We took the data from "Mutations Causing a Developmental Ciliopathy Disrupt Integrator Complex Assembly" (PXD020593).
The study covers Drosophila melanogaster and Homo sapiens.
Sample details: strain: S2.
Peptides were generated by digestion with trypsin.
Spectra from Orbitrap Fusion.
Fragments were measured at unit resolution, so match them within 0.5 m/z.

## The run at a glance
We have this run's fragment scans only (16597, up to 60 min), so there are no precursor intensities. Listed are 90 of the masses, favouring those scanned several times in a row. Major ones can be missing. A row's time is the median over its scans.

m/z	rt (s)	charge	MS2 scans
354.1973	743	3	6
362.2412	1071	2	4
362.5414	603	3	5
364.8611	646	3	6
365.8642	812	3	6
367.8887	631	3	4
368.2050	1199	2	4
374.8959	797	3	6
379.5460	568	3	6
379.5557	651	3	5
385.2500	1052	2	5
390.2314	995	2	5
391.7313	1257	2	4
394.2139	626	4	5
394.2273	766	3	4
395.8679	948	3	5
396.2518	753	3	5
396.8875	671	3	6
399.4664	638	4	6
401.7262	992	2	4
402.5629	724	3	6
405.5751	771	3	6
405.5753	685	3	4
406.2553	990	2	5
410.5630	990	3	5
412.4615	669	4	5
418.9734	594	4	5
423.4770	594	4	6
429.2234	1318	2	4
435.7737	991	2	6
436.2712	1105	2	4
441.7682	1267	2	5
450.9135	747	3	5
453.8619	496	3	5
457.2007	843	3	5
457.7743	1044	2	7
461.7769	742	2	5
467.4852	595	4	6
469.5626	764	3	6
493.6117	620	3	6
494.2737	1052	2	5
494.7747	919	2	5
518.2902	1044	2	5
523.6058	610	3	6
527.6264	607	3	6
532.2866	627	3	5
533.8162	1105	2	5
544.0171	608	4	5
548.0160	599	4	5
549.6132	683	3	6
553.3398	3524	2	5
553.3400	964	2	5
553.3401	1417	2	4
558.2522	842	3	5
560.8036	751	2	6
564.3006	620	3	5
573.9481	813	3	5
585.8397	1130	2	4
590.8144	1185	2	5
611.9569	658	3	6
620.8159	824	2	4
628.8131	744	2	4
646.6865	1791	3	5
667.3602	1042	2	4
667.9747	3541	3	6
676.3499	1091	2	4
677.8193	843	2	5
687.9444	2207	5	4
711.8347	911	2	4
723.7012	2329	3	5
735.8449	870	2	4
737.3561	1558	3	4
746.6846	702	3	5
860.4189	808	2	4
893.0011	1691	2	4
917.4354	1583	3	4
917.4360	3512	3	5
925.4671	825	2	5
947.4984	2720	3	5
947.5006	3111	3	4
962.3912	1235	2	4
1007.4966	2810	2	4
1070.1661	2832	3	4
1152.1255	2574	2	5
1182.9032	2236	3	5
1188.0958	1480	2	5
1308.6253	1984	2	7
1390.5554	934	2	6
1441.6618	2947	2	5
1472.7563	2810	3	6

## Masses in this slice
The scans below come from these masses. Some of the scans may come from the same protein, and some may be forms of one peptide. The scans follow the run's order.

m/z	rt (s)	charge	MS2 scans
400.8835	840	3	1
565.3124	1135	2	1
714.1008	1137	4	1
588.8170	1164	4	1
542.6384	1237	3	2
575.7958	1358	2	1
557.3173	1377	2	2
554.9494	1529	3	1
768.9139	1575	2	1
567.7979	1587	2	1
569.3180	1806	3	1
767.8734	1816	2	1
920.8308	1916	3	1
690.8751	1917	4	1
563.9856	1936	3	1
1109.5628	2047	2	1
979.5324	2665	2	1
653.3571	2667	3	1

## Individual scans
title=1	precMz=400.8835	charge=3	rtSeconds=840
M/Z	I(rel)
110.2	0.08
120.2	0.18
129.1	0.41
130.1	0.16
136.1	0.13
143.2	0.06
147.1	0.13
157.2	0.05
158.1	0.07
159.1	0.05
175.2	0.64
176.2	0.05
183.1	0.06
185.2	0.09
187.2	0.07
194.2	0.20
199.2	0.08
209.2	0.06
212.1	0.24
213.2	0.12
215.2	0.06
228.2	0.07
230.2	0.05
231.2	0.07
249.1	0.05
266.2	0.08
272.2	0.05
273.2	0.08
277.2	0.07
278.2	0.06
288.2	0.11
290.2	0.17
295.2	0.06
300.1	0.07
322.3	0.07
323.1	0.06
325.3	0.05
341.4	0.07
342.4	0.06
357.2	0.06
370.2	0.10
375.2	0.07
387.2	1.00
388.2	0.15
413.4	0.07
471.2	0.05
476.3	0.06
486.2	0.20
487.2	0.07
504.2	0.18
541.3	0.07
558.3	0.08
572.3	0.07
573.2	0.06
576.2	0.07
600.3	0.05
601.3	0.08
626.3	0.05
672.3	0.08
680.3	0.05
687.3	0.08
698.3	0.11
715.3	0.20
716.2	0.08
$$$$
Matches:
1. KVFEPNVPDR | 0.99
From: Integrator complex subunit 10 (IntS10, Q9VZM7)
Fragment matches:
120.2  F immonium
158.1  y1-NH3
175.2  y1
194.2  y3^2
228.2  b2
272.2  y2-H2O
290.2  y2
370.2  y3-NH3
375.2  b3
387.2  y3
388.2  y3 iso1
486.2  y4
504.2  b4
600.3  y5
601.3  b5
715.3  b6
716.2  b6 iso1

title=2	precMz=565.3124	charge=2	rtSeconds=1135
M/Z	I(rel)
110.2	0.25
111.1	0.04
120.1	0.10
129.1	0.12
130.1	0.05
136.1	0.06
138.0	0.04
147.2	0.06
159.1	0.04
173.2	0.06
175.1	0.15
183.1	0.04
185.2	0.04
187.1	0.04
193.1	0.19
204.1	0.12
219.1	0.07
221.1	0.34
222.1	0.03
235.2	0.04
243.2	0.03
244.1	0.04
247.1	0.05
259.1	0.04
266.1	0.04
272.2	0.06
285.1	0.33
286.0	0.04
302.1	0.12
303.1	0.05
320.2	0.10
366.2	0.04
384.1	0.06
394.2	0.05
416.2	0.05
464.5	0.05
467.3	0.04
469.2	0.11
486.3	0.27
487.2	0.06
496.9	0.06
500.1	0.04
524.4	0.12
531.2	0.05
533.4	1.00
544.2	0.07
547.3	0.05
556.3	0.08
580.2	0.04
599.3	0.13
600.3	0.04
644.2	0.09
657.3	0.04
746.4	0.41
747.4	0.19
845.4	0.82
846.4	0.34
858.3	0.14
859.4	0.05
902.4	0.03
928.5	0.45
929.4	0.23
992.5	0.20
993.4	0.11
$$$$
Matches:
1. HM[+15.9949]VFLPLTR | 0.99
From: Integrator complex subunit 10 (IntS10, Q9VZM7)
Fragment matches:
120.1  F immonium
175.1  y1
259.1  y2-NH3
285.1  b2
366.2  b3-H2O
384.1  b3
469.2  y4-NH3
486.3  y4
487.2  y4 iso1
531.2  b4
556.3  parent-H2O^2
599.3  y5
600.3  y5 iso1
644.2  b5
746.4  y6
747.4  y6 iso1
845.4  y7
846.4  y7 iso1
992.5  y8
993.4  y8 iso1

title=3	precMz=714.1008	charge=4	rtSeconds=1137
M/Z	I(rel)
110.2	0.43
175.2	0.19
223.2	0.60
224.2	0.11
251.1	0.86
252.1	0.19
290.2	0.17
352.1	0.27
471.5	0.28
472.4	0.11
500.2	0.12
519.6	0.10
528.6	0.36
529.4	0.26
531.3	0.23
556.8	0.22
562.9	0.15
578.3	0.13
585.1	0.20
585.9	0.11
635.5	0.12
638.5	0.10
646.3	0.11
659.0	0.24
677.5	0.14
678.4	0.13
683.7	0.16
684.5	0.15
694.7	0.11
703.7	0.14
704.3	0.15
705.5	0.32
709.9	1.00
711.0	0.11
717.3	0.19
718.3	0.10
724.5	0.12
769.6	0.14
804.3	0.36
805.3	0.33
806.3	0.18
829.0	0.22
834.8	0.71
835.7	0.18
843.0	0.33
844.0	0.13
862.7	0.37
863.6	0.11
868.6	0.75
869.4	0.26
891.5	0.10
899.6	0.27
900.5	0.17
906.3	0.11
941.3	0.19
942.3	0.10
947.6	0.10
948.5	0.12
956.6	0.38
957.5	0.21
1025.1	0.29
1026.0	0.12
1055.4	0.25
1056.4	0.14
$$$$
Matches:
1. HLTPEVQHNIFMHTINHSADNLER | 0.99
From: Integrator complex subunit 10 (IntS10, Q9VZM7)
Fragment matches:
175.2  y1
223.2  a2
251.1  b2
352.1  b3
531.3  y4
578.3  b5
635.5  y11^2
646.3  y5
659.0  b11^2
703.7  y12^2
709.9  parent-H2O^4
717.3  y6
718.3  y6 iso1
724.5  b12^2
769.6  y13^2
804.3  y7
843.0  y14^2
868.6  y22^3
941.3  y8
942.3  y8 iso1
956.6  y16^2
1025.1  y17^2
1055.4  y9

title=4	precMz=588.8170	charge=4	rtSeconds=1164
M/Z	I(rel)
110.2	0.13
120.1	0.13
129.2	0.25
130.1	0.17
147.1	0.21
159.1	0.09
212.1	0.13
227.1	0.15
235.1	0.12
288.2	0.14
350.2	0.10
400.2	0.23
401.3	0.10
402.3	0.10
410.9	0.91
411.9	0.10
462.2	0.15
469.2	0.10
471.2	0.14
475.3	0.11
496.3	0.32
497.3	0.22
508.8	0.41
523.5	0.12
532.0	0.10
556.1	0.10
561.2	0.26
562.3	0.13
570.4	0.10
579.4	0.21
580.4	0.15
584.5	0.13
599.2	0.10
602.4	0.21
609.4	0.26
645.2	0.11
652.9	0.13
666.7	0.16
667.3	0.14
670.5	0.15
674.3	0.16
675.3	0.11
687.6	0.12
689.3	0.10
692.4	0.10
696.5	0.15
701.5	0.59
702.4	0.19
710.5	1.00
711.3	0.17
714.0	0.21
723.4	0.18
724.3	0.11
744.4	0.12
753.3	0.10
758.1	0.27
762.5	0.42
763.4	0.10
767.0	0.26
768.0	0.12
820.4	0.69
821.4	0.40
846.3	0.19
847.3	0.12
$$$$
Matches:
1. DFHAQKHPELESIPNLHVIK | 0.99
From: Small ribosomal subunit protein eS10B (RpS10b, Q9VWG3)
Fragment matches:
120.1  F immonium
147.1  y1
400.2  b3
410.9  y7^2
471.2  b4
496.3  y4
599.2  b5
602.4  b10^2
609.4  y5
666.7  b11^2
696.5  y12^2
701.5  b12-H2O^2
710.5  b12^2
723.4  y6
767.0  b13^2
820.4  y7
821.4  y7 iso1

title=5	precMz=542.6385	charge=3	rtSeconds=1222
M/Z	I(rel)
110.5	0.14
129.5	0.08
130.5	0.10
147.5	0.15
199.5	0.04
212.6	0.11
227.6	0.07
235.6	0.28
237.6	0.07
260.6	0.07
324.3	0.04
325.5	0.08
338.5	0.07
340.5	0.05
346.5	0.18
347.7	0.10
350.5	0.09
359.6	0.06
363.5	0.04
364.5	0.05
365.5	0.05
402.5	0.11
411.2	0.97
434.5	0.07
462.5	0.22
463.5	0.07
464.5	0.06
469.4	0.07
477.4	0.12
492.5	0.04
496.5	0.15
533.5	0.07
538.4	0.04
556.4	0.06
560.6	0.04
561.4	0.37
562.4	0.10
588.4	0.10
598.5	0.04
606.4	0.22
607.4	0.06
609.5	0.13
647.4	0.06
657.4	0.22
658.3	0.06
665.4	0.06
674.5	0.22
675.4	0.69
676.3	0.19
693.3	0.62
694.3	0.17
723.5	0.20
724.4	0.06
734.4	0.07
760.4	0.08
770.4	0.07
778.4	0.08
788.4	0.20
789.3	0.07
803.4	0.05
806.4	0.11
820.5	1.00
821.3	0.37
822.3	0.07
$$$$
Relative to scan 4, the neutral mass is about 726.35 Da lighter. The peaks in common include that scan's y4, y5, y6, y7 and y7^2.
Matches:
1. HPELESIPNLHVIK | 0.99
From: Small ribosomal subunit protein eS10B (RpS10b, Q9VWG3)
Fragment matches:
411.2  y7^2
477.4  b4
496.5  y4
588.4  b5-H2O
606.4  b5
607.4  b5 iso1
609.5  y5
675.4  b6-H2O or b12-H2O^2
693.3  b6
694.3  b6 iso1
723.5  y6
724.4  y6 iso1
806.4  b7
820.5  y7
821.3  y7 iso1

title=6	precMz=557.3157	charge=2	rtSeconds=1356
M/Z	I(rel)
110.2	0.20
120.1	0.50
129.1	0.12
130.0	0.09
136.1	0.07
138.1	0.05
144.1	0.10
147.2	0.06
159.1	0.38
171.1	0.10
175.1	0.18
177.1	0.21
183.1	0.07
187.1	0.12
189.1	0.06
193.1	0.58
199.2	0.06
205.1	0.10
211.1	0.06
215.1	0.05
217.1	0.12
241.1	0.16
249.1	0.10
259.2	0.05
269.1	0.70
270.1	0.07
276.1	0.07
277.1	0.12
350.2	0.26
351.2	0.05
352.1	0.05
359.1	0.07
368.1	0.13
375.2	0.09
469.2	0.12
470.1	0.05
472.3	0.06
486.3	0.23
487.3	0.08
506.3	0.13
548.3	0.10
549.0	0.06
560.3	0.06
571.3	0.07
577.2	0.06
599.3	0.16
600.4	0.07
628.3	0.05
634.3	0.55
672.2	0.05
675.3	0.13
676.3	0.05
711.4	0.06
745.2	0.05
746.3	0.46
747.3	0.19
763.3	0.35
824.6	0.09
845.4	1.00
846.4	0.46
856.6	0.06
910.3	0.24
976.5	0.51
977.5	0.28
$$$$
Relative to scan 2, this peptide measures about 15.99 Da lighter. Shared peaks include scan 2's y1, y4, y5, y6 and y7. Moved by the same mass: that scan's b2 to 269.1, b3 to 368.1, b5 to 628.3, y8 to 976.5.
Matches:
1. HMVFLPLTR | 0.99
From: Integrator complex subunit 10 (IntS10, Q9VZM7)
Fragment matches:
120.1  F immonium
175.1  y1
241.1  a2
259.2  y2-NH3
269.1  b2
276.1  y2
350.2  b3-H2O
351.2  b3-H2O iso1
368.1  b3
469.2  y4-NH3
470.1  y4-NH3 iso1
486.3  y4
548.3  parent-H2O^2
599.3  y5
600.4  y5 iso1
628.3  b5
746.3  y6
747.3  y6 iso1
845.4  y7
846.4  y7 iso1
976.5  y8
977.5  y8 iso1

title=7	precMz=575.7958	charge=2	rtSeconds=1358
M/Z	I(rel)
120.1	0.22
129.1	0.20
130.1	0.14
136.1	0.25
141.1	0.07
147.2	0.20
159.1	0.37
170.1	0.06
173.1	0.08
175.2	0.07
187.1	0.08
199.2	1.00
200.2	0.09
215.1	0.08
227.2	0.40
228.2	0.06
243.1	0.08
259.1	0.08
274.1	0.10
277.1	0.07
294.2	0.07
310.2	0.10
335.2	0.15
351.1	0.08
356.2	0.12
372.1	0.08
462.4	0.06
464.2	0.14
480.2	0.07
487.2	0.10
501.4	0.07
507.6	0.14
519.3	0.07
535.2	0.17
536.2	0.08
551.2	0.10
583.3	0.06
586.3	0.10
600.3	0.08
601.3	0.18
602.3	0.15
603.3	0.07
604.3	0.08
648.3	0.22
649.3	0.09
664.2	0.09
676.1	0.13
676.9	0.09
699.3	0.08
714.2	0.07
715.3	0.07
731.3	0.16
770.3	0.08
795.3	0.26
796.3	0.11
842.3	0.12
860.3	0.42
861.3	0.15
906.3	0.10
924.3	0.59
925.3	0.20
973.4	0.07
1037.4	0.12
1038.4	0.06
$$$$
Matches:
1. LLEMLAEGM[+15.9949]K | 0.90
2. LLEM[+15.9949]LAEGMK | 0.10
From: Integrator complex subunit 10 (IntS10, Q9VZM7)
Fragment matches for the leading candidate:
129.1  y1-H2O
147.2  y1
199.2  a2
227.2  b2
277.1  y2-NH3
294.2  y2
351.1  y3
356.2  b3
480.2  y4
487.2  b4
519.3  y9^2
551.2  y5
583.3  b5-NH3
600.3  b5
664.2  y6
795.3  y7
796.3  y7 iso1
924.3  y8
925.3  y8 iso1
1037.4  y9
1038.4  y9 iso1

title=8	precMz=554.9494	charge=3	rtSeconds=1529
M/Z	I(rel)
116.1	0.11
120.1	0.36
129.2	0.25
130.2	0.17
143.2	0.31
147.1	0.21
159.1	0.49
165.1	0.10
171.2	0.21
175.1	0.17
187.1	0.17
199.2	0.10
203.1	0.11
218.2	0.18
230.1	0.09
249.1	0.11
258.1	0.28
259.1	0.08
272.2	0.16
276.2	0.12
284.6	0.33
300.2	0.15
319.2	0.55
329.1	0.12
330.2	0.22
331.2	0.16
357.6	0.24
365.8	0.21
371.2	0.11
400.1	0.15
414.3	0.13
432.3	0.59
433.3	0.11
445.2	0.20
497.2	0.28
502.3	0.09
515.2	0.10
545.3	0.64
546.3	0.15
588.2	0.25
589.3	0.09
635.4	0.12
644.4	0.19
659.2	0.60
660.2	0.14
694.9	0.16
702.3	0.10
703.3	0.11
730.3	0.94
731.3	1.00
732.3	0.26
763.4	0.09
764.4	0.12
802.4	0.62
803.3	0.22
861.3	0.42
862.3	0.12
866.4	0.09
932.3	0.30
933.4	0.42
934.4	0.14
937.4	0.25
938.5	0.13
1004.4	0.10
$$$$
Matches:
1. KSDPC[+57.0215]AAMAWIITAK | 0.99
From: Integrator complex subunit 10 (IntS10, Q9VZM7)
Fragment matches:
147.1  y1
159.1  W immonium
218.2  y2
319.2  y3
330.2  b6^2
365.8  b7^2
400.1  a4
432.3  y4
433.3  y4 iso1
545.3  y5
546.3  y5 iso1
588.2  b5
589.3  b5 iso1
659.2  b6
660.2  b6 iso1
730.3  b7
731.3  y6
732.3  y6 iso1
802.4  y7
803.3  y7 iso1
861.3  b8
862.3  b8 iso1
932.3  b9
933.4  y8
934.4  y8 iso1
1004.4  y9

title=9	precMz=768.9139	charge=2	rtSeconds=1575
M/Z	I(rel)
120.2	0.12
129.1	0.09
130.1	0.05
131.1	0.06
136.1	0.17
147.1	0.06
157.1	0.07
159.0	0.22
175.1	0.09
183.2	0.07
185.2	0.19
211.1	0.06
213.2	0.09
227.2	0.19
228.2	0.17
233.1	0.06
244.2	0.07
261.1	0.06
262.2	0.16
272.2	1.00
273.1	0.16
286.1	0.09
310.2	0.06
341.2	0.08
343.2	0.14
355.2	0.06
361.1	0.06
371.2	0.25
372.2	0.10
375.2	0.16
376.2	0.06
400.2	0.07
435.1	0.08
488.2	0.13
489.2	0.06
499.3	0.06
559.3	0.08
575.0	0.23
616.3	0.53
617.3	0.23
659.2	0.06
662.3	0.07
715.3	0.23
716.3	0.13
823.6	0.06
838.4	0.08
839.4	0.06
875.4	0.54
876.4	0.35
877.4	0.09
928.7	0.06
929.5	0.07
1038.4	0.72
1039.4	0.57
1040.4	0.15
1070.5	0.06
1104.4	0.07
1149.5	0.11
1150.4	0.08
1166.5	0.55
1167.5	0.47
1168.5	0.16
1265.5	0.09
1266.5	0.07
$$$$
Matches:
1. SALVQYC[+57.0215]VGAIISR | 0.99
From: Integrator complex subunit 10 (IntS10, Q9VZM7)
Fragment matches:
131.1  a2
136.1  Y immonium
157.1  y1-H2O
159.0  b2
175.1  y1
262.2  y2
272.2  b3
343.2  a4
371.2  b4
375.2  y3
488.2  y4
499.3  b5
559.3  y5
616.3  y6
617.3  y6 iso1
662.3  b6
715.3  y7
716.3  y7 iso1
875.4  y8
876.4  y8 iso1
1038.4  y9
1039.4  y9 iso1
1149.5  y10-NH3
1150.4  y10-NH3 iso1
1166.5  y10
1167.5  y10 iso1
1265.5  y11
1266.5  y11 iso1

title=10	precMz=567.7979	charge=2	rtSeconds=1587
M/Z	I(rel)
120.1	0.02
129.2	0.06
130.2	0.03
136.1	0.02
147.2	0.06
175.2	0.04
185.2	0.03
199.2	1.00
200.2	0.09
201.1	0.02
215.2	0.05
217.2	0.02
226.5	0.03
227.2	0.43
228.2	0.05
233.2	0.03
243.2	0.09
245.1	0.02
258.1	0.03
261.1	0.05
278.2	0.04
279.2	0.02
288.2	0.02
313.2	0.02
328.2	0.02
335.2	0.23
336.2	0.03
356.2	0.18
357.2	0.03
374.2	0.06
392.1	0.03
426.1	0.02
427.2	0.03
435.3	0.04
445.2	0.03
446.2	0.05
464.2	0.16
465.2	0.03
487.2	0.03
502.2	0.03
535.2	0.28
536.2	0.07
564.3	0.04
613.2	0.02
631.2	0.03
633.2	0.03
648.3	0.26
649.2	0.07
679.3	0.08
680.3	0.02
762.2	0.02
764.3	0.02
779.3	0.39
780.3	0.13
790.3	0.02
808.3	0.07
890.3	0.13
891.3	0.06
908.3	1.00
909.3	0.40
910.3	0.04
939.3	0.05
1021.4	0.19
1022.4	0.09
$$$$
Compared with scan 7, the neutral mass is about 16.00 Da lighter. Recurring here: that scan's b2, b3, b4 and y1. Moved by the same mass: scan 7's y2 to 278.2, y3 to 335.2, y4 to 464.2, y5 to 535.2, y6 to 648.3.
Matches:
1. LLEMLAEGMK | 0.99
From: Integrator complex subunit 10 (IntS10, Q9VZM7)
Fragment matches:
147.2  y1
199.2  a2
227.2  b2
261.1  y2-NH3
278.2  y2
328.2  a3
335.2  y3
356.2  b3
357.2  b3 iso1
446.2  y4-H2O
464.2  y4
465.2  y4 iso1
487.2  b4
535.2  y5
536.2  y5 iso1
631.2  y6-NH3
648.3  y6
649.2  y6 iso1
779.3  y7
780.3  y7 iso1
890.3  y8-H2O
908.3  y8
909.3  y8 iso1
1021.4  y9
1022.4  y9 iso1

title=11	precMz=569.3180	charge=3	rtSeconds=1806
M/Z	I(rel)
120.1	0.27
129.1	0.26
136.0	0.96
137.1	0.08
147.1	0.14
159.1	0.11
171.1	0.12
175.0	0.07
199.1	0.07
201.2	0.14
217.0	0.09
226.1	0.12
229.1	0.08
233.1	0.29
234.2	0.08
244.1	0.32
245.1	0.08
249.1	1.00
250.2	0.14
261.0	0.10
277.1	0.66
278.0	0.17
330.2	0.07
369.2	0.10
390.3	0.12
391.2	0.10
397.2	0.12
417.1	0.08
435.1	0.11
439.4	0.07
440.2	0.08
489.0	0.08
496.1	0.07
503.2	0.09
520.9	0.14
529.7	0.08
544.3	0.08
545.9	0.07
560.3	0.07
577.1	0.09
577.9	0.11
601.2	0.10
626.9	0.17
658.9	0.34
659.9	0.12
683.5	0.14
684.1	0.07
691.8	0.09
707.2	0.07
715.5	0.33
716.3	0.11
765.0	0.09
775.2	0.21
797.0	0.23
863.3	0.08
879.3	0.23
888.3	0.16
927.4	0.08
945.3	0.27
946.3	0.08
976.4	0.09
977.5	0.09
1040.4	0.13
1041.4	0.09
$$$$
Matches:
1. IYIYILM[+15.9949]FNKFPK | 0.99
From: Integrator complex subunit 10 (IntS10, Q9VZM7)
Fragment matches:
120.1  F immonium
129.1  y1-H2O
136.0  Y immonium
147.1  y1
226.1  y2-H2O
244.1  y2
249.1  a2
261.0  y6^3
277.1  b2
390.3  b3 or b6^2
520.9  y8^2
658.9  y10^2
715.5  y11^2
797.0  y12^2
927.4  y7
1040.4  y8
1041.4  y8 iso1

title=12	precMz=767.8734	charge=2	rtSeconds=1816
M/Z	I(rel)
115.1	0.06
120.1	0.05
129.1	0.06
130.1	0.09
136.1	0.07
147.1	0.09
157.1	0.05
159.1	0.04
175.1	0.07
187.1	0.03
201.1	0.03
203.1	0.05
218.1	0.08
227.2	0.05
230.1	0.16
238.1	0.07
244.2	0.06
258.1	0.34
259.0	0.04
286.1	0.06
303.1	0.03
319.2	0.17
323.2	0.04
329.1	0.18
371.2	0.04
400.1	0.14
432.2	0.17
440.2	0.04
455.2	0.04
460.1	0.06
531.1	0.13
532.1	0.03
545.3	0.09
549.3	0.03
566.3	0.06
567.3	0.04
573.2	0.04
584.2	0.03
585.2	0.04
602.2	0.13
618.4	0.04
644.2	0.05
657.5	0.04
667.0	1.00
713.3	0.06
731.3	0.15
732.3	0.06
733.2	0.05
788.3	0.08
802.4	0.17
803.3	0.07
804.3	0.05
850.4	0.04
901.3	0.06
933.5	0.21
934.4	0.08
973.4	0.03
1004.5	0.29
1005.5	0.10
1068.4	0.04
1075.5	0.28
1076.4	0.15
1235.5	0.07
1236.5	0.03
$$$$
Compared with scan 8, the neutral mass is about 128.09 Da lighter. Recurring here: scan 8's y2, y3, y4, y5, y6, y7, y8 and y9. Moved by the same mass: scan 8's b5 to 460.1 (b4 here), b6 to 531.1 (b5 here), b7 to 602.2 (b6 here), b8 to 733.2 (b7 here), b9 to 804.3 (b8 here).
Matches:
1. SDPC[+57.0215]AAMAWIITAK | 0.99
From: Integrator complex subunit 10 (IntS10, Q9VZM7)
Fragment matches:
129.1  y1-H2O
130.1  y1-NH3
147.1  y1
159.1  W immonium
175.1  a2
201.1  y2-NH3
203.1  b2
218.1  y2
319.2  y3
432.2  y4
460.1  b4
531.1  b5
532.1  b5 iso1
545.3  y5
584.2  b6-H2O
602.2  b6
618.4  y11^2
667.0  y12^2
713.3  y6-H2O
731.3  y6
732.3  y6 iso1
733.2  b7
802.4  y7
803.3  y7 iso1
804.3  b8
933.5  y8
934.4  y8 iso1
1004.5  y9
1005.5  y9 iso1
1075.5  y10
1076.4  y10 iso1
1235.5  y11
1236.5  y11 iso1

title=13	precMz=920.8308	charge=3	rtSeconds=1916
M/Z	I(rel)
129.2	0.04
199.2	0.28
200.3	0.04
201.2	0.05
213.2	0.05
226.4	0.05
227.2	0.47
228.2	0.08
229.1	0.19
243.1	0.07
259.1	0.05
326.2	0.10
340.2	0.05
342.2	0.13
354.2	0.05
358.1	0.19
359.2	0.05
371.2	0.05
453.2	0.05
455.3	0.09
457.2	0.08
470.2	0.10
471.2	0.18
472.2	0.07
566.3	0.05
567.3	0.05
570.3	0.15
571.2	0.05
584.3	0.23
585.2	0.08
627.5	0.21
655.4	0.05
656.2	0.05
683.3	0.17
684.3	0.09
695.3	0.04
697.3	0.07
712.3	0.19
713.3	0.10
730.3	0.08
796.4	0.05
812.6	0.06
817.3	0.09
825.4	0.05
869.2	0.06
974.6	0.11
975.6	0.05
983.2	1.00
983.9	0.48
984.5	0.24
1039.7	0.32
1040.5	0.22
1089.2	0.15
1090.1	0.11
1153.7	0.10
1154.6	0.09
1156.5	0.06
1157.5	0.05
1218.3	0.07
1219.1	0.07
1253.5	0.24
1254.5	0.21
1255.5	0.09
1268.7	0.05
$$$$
Matches:
1. ILVEEVLPMIQNKPPELSPNLAC[+57.0215]R | 0.99
From: Integrator complex subunit 10 (IntS10, Q9VZM7)
Fragment matches:
227.2  b2
326.2  b3
342.2  b6^2
455.3  b4
566.3  b5-H2O
584.3  b5
585.2  b5 iso1
627.5  y11^2
655.4  a6
683.3  b6
684.3  b6 iso1
712.3  y6-H2O
730.3  y6
796.4  b7
817.3  y7
869.2  y15^2
983.2  y17^2
1039.7  y18^2
1089.2  y19^2
1153.7  y20^2
1156.5  y10
1157.5  y10 iso1
1218.3  y21^2
1253.5  y11
1254.5  y11 iso1

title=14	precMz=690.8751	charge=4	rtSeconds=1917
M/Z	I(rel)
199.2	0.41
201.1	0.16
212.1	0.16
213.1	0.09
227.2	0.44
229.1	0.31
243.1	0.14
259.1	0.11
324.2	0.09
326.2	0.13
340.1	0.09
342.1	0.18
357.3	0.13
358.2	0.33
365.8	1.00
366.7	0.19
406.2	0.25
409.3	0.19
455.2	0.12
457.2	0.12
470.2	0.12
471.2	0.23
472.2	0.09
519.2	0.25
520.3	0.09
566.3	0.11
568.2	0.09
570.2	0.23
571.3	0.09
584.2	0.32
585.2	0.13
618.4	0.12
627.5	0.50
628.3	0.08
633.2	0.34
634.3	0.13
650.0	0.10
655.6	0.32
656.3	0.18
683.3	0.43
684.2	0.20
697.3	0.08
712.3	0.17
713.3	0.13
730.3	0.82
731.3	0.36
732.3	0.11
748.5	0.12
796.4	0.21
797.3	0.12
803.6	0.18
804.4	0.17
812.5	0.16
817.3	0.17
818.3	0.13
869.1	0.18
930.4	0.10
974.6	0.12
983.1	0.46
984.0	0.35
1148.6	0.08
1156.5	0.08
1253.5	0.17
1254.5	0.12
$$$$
The same neutral mass as scan 13, at another charge and at about the same time. The peaks in common include scan 13's b7, y6, y7, y10, y11, y11^2, y15^2 and y17^2.
Matches:
1. ILVEEVLPMIQNKPPELSPNLAC[+57.0215]R | 0.99
From: Integrator complex subunit 10 (IntS10, Q9VZM7)
Fragment matches:
199.2  a2
227.2  b2
326.2  b3
365.8  y6^2
406.2  y3
409.3  y7^2
455.2  b4
519.2  y4
520.3  y4 iso1
566.3  b5-H2O
584.2  b5
585.2  b5 iso1
627.5  y11^2
633.2  y5
634.3  y5 iso1
655.6  y17^3
683.3  b6
684.2  b6 iso1
712.3  y6-H2O
730.3  y6
731.3  y6 iso1
748.5  y13^2
796.4  b7
797.3  b7 iso1
812.5  y14^2 or y21^3
817.3  y7
869.1  y15^2
930.4  y8
983.1  y17^2
1156.5  y10
1253.5  y11
1254.5  y11 iso1

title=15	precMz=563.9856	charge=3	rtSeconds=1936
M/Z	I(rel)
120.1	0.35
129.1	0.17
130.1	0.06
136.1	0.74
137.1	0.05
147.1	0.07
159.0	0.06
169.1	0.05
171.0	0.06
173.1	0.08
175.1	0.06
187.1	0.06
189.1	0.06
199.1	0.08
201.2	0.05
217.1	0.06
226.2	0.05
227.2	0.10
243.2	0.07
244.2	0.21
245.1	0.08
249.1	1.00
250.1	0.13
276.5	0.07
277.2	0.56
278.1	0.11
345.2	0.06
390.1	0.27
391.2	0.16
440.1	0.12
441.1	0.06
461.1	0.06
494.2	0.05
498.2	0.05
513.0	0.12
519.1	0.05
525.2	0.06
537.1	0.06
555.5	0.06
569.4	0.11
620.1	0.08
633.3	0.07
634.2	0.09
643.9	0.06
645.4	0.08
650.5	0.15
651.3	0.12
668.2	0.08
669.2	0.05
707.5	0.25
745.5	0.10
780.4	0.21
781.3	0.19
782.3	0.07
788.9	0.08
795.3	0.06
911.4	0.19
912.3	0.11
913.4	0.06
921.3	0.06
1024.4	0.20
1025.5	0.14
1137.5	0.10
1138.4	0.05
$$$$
Relative to scan 11, the neutral mass is about 16.00 Da lighter. Shared peaks include that scan's b2, y1 and y2. Shifted by that mass, divided by the ion's charge: scan 11's y7 to 911.4, y8 to 1024.4, y8^2 to 513.0, y11^2 to 707.5, y12^2 to 788.9.
Matches:
1. IYIYILMFNKFPK | 0.99
From: Integrator complex subunit 10 (IntS10, Q9VZM7)
Fragment matches:
120.1  F immonium
129.1  y1-H2O
136.1  Y immonium
147.1  y1
226.2  y2-H2O
244.2  y2
249.1  a2
277.2  b2
390.1  b3 or b6^2
513.0  y8^2
519.1  y4
569.4  y9^2
633.3  y5
650.5  b10^2
707.5  y11^2
780.4  y6
788.9  y12^2
911.4  y7
912.3  y7 iso1
1024.4  y8
1025.5  y8 iso1
1137.5  y9
1138.4  y9 iso1

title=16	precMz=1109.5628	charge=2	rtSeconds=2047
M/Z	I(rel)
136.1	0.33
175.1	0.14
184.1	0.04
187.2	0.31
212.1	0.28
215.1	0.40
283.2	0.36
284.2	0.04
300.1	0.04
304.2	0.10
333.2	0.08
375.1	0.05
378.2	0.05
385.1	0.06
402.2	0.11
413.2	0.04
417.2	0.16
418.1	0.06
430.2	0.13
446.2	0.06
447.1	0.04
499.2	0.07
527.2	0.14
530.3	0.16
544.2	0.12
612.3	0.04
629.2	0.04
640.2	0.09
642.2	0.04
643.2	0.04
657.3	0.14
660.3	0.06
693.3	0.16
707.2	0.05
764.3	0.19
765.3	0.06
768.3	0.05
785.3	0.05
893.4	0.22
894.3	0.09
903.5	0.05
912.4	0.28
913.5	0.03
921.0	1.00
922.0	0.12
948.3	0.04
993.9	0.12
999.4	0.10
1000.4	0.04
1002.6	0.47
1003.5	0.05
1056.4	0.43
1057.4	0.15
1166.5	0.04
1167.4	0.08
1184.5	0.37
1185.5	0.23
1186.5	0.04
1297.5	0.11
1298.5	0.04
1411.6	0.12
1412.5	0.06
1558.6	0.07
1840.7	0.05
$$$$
Matches:
1. TLYPNAFNLQYEAYLLER | 0.99
From: Integrator complex subunit 10 (IntS10, Q9VZM7)
Fragment matches:
136.1  Y immonium
175.1  y1
187.2  a2
215.1  b2
304.2  y2
378.2  b3
417.2  y3
418.1  y3 iso1
530.3  y4
640.2  y10-H2O^2
642.2  b6-H2O
643.2  b6-NH3
660.3  b6
693.3  y5
764.3  y6
765.3  y6 iso1
893.4  y7
894.3  y7 iso1
903.5  b8-H2O
912.4  y15-H2O^2 or y15-NH3^2
921.0  y15^2
993.9  y16-H2O^2 or y16-NH3^2
1002.6  y16^2
1056.4  y8
1057.4  y8 iso1
1166.5  y9-H2O
1167.4  y9-NH3
1184.5  y9
1185.5  y9 iso1
1297.5  y10
1298.5  y10 iso1
1411.6  y11
1412.5  y11 iso1
1558.6  y12
1840.7  y15

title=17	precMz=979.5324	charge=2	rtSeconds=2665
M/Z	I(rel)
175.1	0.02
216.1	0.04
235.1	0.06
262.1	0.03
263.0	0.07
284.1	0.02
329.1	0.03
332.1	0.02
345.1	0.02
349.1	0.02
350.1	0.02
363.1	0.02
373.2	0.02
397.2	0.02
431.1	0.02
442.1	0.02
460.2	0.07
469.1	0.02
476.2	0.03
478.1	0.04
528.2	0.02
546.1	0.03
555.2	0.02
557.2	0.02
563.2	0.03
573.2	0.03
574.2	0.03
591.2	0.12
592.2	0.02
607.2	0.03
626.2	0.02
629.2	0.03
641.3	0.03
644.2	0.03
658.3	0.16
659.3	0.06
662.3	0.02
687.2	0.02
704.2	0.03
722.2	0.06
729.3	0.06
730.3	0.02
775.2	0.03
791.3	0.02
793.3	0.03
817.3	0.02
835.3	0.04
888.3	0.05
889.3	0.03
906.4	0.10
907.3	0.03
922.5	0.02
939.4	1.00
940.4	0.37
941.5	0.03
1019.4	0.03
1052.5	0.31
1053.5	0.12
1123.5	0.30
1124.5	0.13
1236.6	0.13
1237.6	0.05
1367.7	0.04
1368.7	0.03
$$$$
Matches:
1. DFSQLMLALPLAPWISR | 0.99
From: Integrator complex subunit 10 (IntS10, Q9VZM7)
Fragment matches:
175.1  y1
235.1  a2
262.1  y2
263.0  b2
332.1  b3-H2O
350.1  b3
460.2  b4-H2O
478.1  b4
563.2  a5
573.2  b5-H2O
591.2  b5
592.2  b5 iso1
641.3  y5-NH3
658.3  y5
659.3  y5 iso1
704.2  b6-H2O
722.2  b6
729.3  y6
730.3  y6 iso1
817.3  b7-H2O
835.3  b7
888.3  b8-H2O
906.4  b8
907.3  b8 iso1
922.5  y8-NH3
939.4  y8
940.4  y8 iso1
1019.4  b9
1052.5  y9
1053.5  y9 iso1
1123.5  y10
1124.5  y10 iso1
1236.6  y11
1237.6  y11 iso1
1367.7  y12
1368.7  y12 iso1

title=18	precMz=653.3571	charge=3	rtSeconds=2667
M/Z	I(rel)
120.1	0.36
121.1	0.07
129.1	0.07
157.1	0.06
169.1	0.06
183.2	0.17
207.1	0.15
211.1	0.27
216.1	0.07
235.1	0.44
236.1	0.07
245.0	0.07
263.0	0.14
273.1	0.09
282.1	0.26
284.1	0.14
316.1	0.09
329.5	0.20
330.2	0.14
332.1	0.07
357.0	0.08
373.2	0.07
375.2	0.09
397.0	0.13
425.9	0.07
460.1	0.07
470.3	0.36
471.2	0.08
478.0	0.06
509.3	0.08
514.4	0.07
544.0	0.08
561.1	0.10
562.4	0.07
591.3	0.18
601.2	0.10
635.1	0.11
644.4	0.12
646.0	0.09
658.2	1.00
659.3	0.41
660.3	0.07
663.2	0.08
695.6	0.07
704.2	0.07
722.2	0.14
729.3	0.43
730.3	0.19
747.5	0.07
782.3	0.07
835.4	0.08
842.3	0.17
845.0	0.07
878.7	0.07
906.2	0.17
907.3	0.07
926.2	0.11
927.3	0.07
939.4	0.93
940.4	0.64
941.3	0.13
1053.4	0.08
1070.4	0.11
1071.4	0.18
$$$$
The same neutral mass as scan 17, at another charge and at about the same time. The peaks in common include scan 17's b2, b4, b5, b6, b7, y5, y6 and y8.
Matches:
1. DFSQLMLALPLAPWISR | 0.99
From: Integrator complex subunit 10 (IntS10, Q9VZM7)
Fragment matches:
120.1  F immonium
235.1  a2
263.0  b2
329.5  y5^2
332.1  b3-H2O
375.2  y3
460.1  b4-H2O
470.3  y8^2
478.0  b4
561.1  y4
562.4  y10^2
591.3  b5
658.2  y5
659.3  y5 iso1
704.2  b6-H2O
722.2  b6
729.3  y6
730.3  y6 iso1
835.4  b7
842.3  y7
939.4  y8
940.4  y8 iso1

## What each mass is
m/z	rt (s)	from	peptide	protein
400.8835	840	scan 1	KVFEPNVPDR	IntS10
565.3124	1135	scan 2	HM[+15.9949]VFLPLTR	IntS10
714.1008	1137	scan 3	HLTPEVQHNIFMHTINHSADNLER	IntS10
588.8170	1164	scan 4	DFHAQKHPELESIPNLHVIK	RpS10b
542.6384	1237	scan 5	HPELESIPNLHVIK	RpS10b
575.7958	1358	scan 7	LLEMLAEGM[+15.9949]K (site uncertain)	IntS10
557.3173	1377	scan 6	HMVFLPLTR	IntS10
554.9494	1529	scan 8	KSDPC[+57.0215]AAMAWIITAK	IntS10
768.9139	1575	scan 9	SALVQYC[+57.0215]VGAIISR	IntS10
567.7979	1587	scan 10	LLEMLAEGMK	IntS10
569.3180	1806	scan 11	IYIYILM[+15.9949]FNKFPK	IntS10
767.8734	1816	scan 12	SDPC[+57.0215]AAMAWIITAK	IntS10
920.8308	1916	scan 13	ILVEEVLPMIQNKPPELSPNLAC[+57.0215]R	IntS10
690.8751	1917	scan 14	ILVEEVLPMIQNKPPELSPNLAC[+57.0215]R	IntS10
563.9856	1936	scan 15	IYIYILMFNKFPK	IntS10
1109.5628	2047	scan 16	TLYPNAFNLQYEAYLLER	IntS10
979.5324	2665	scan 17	DFSQLMLALPLAPWISR	IntS10
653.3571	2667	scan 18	DFSQLMLALPLAPWISR	IntS10

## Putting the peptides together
- Scans 1, 2, 3, 6, 7, 8, 9, 10, 11, 12, 13, 14, 15, 16, 17 and 18: 11 peptides of Integrator complex subunit 10 (IntS10, Q9VZM7). These scans cover residues 20-52, 108-144, 153-162, 171-194, 354-370, 447-469 and 473-482 of its 631 residues.
- Scans 4 and 5: 2 peptides of Small ribosomal subunit protein eS10B (RpS10b, Q9VWG3). These scans cover residues 26-45 of its 160 residues.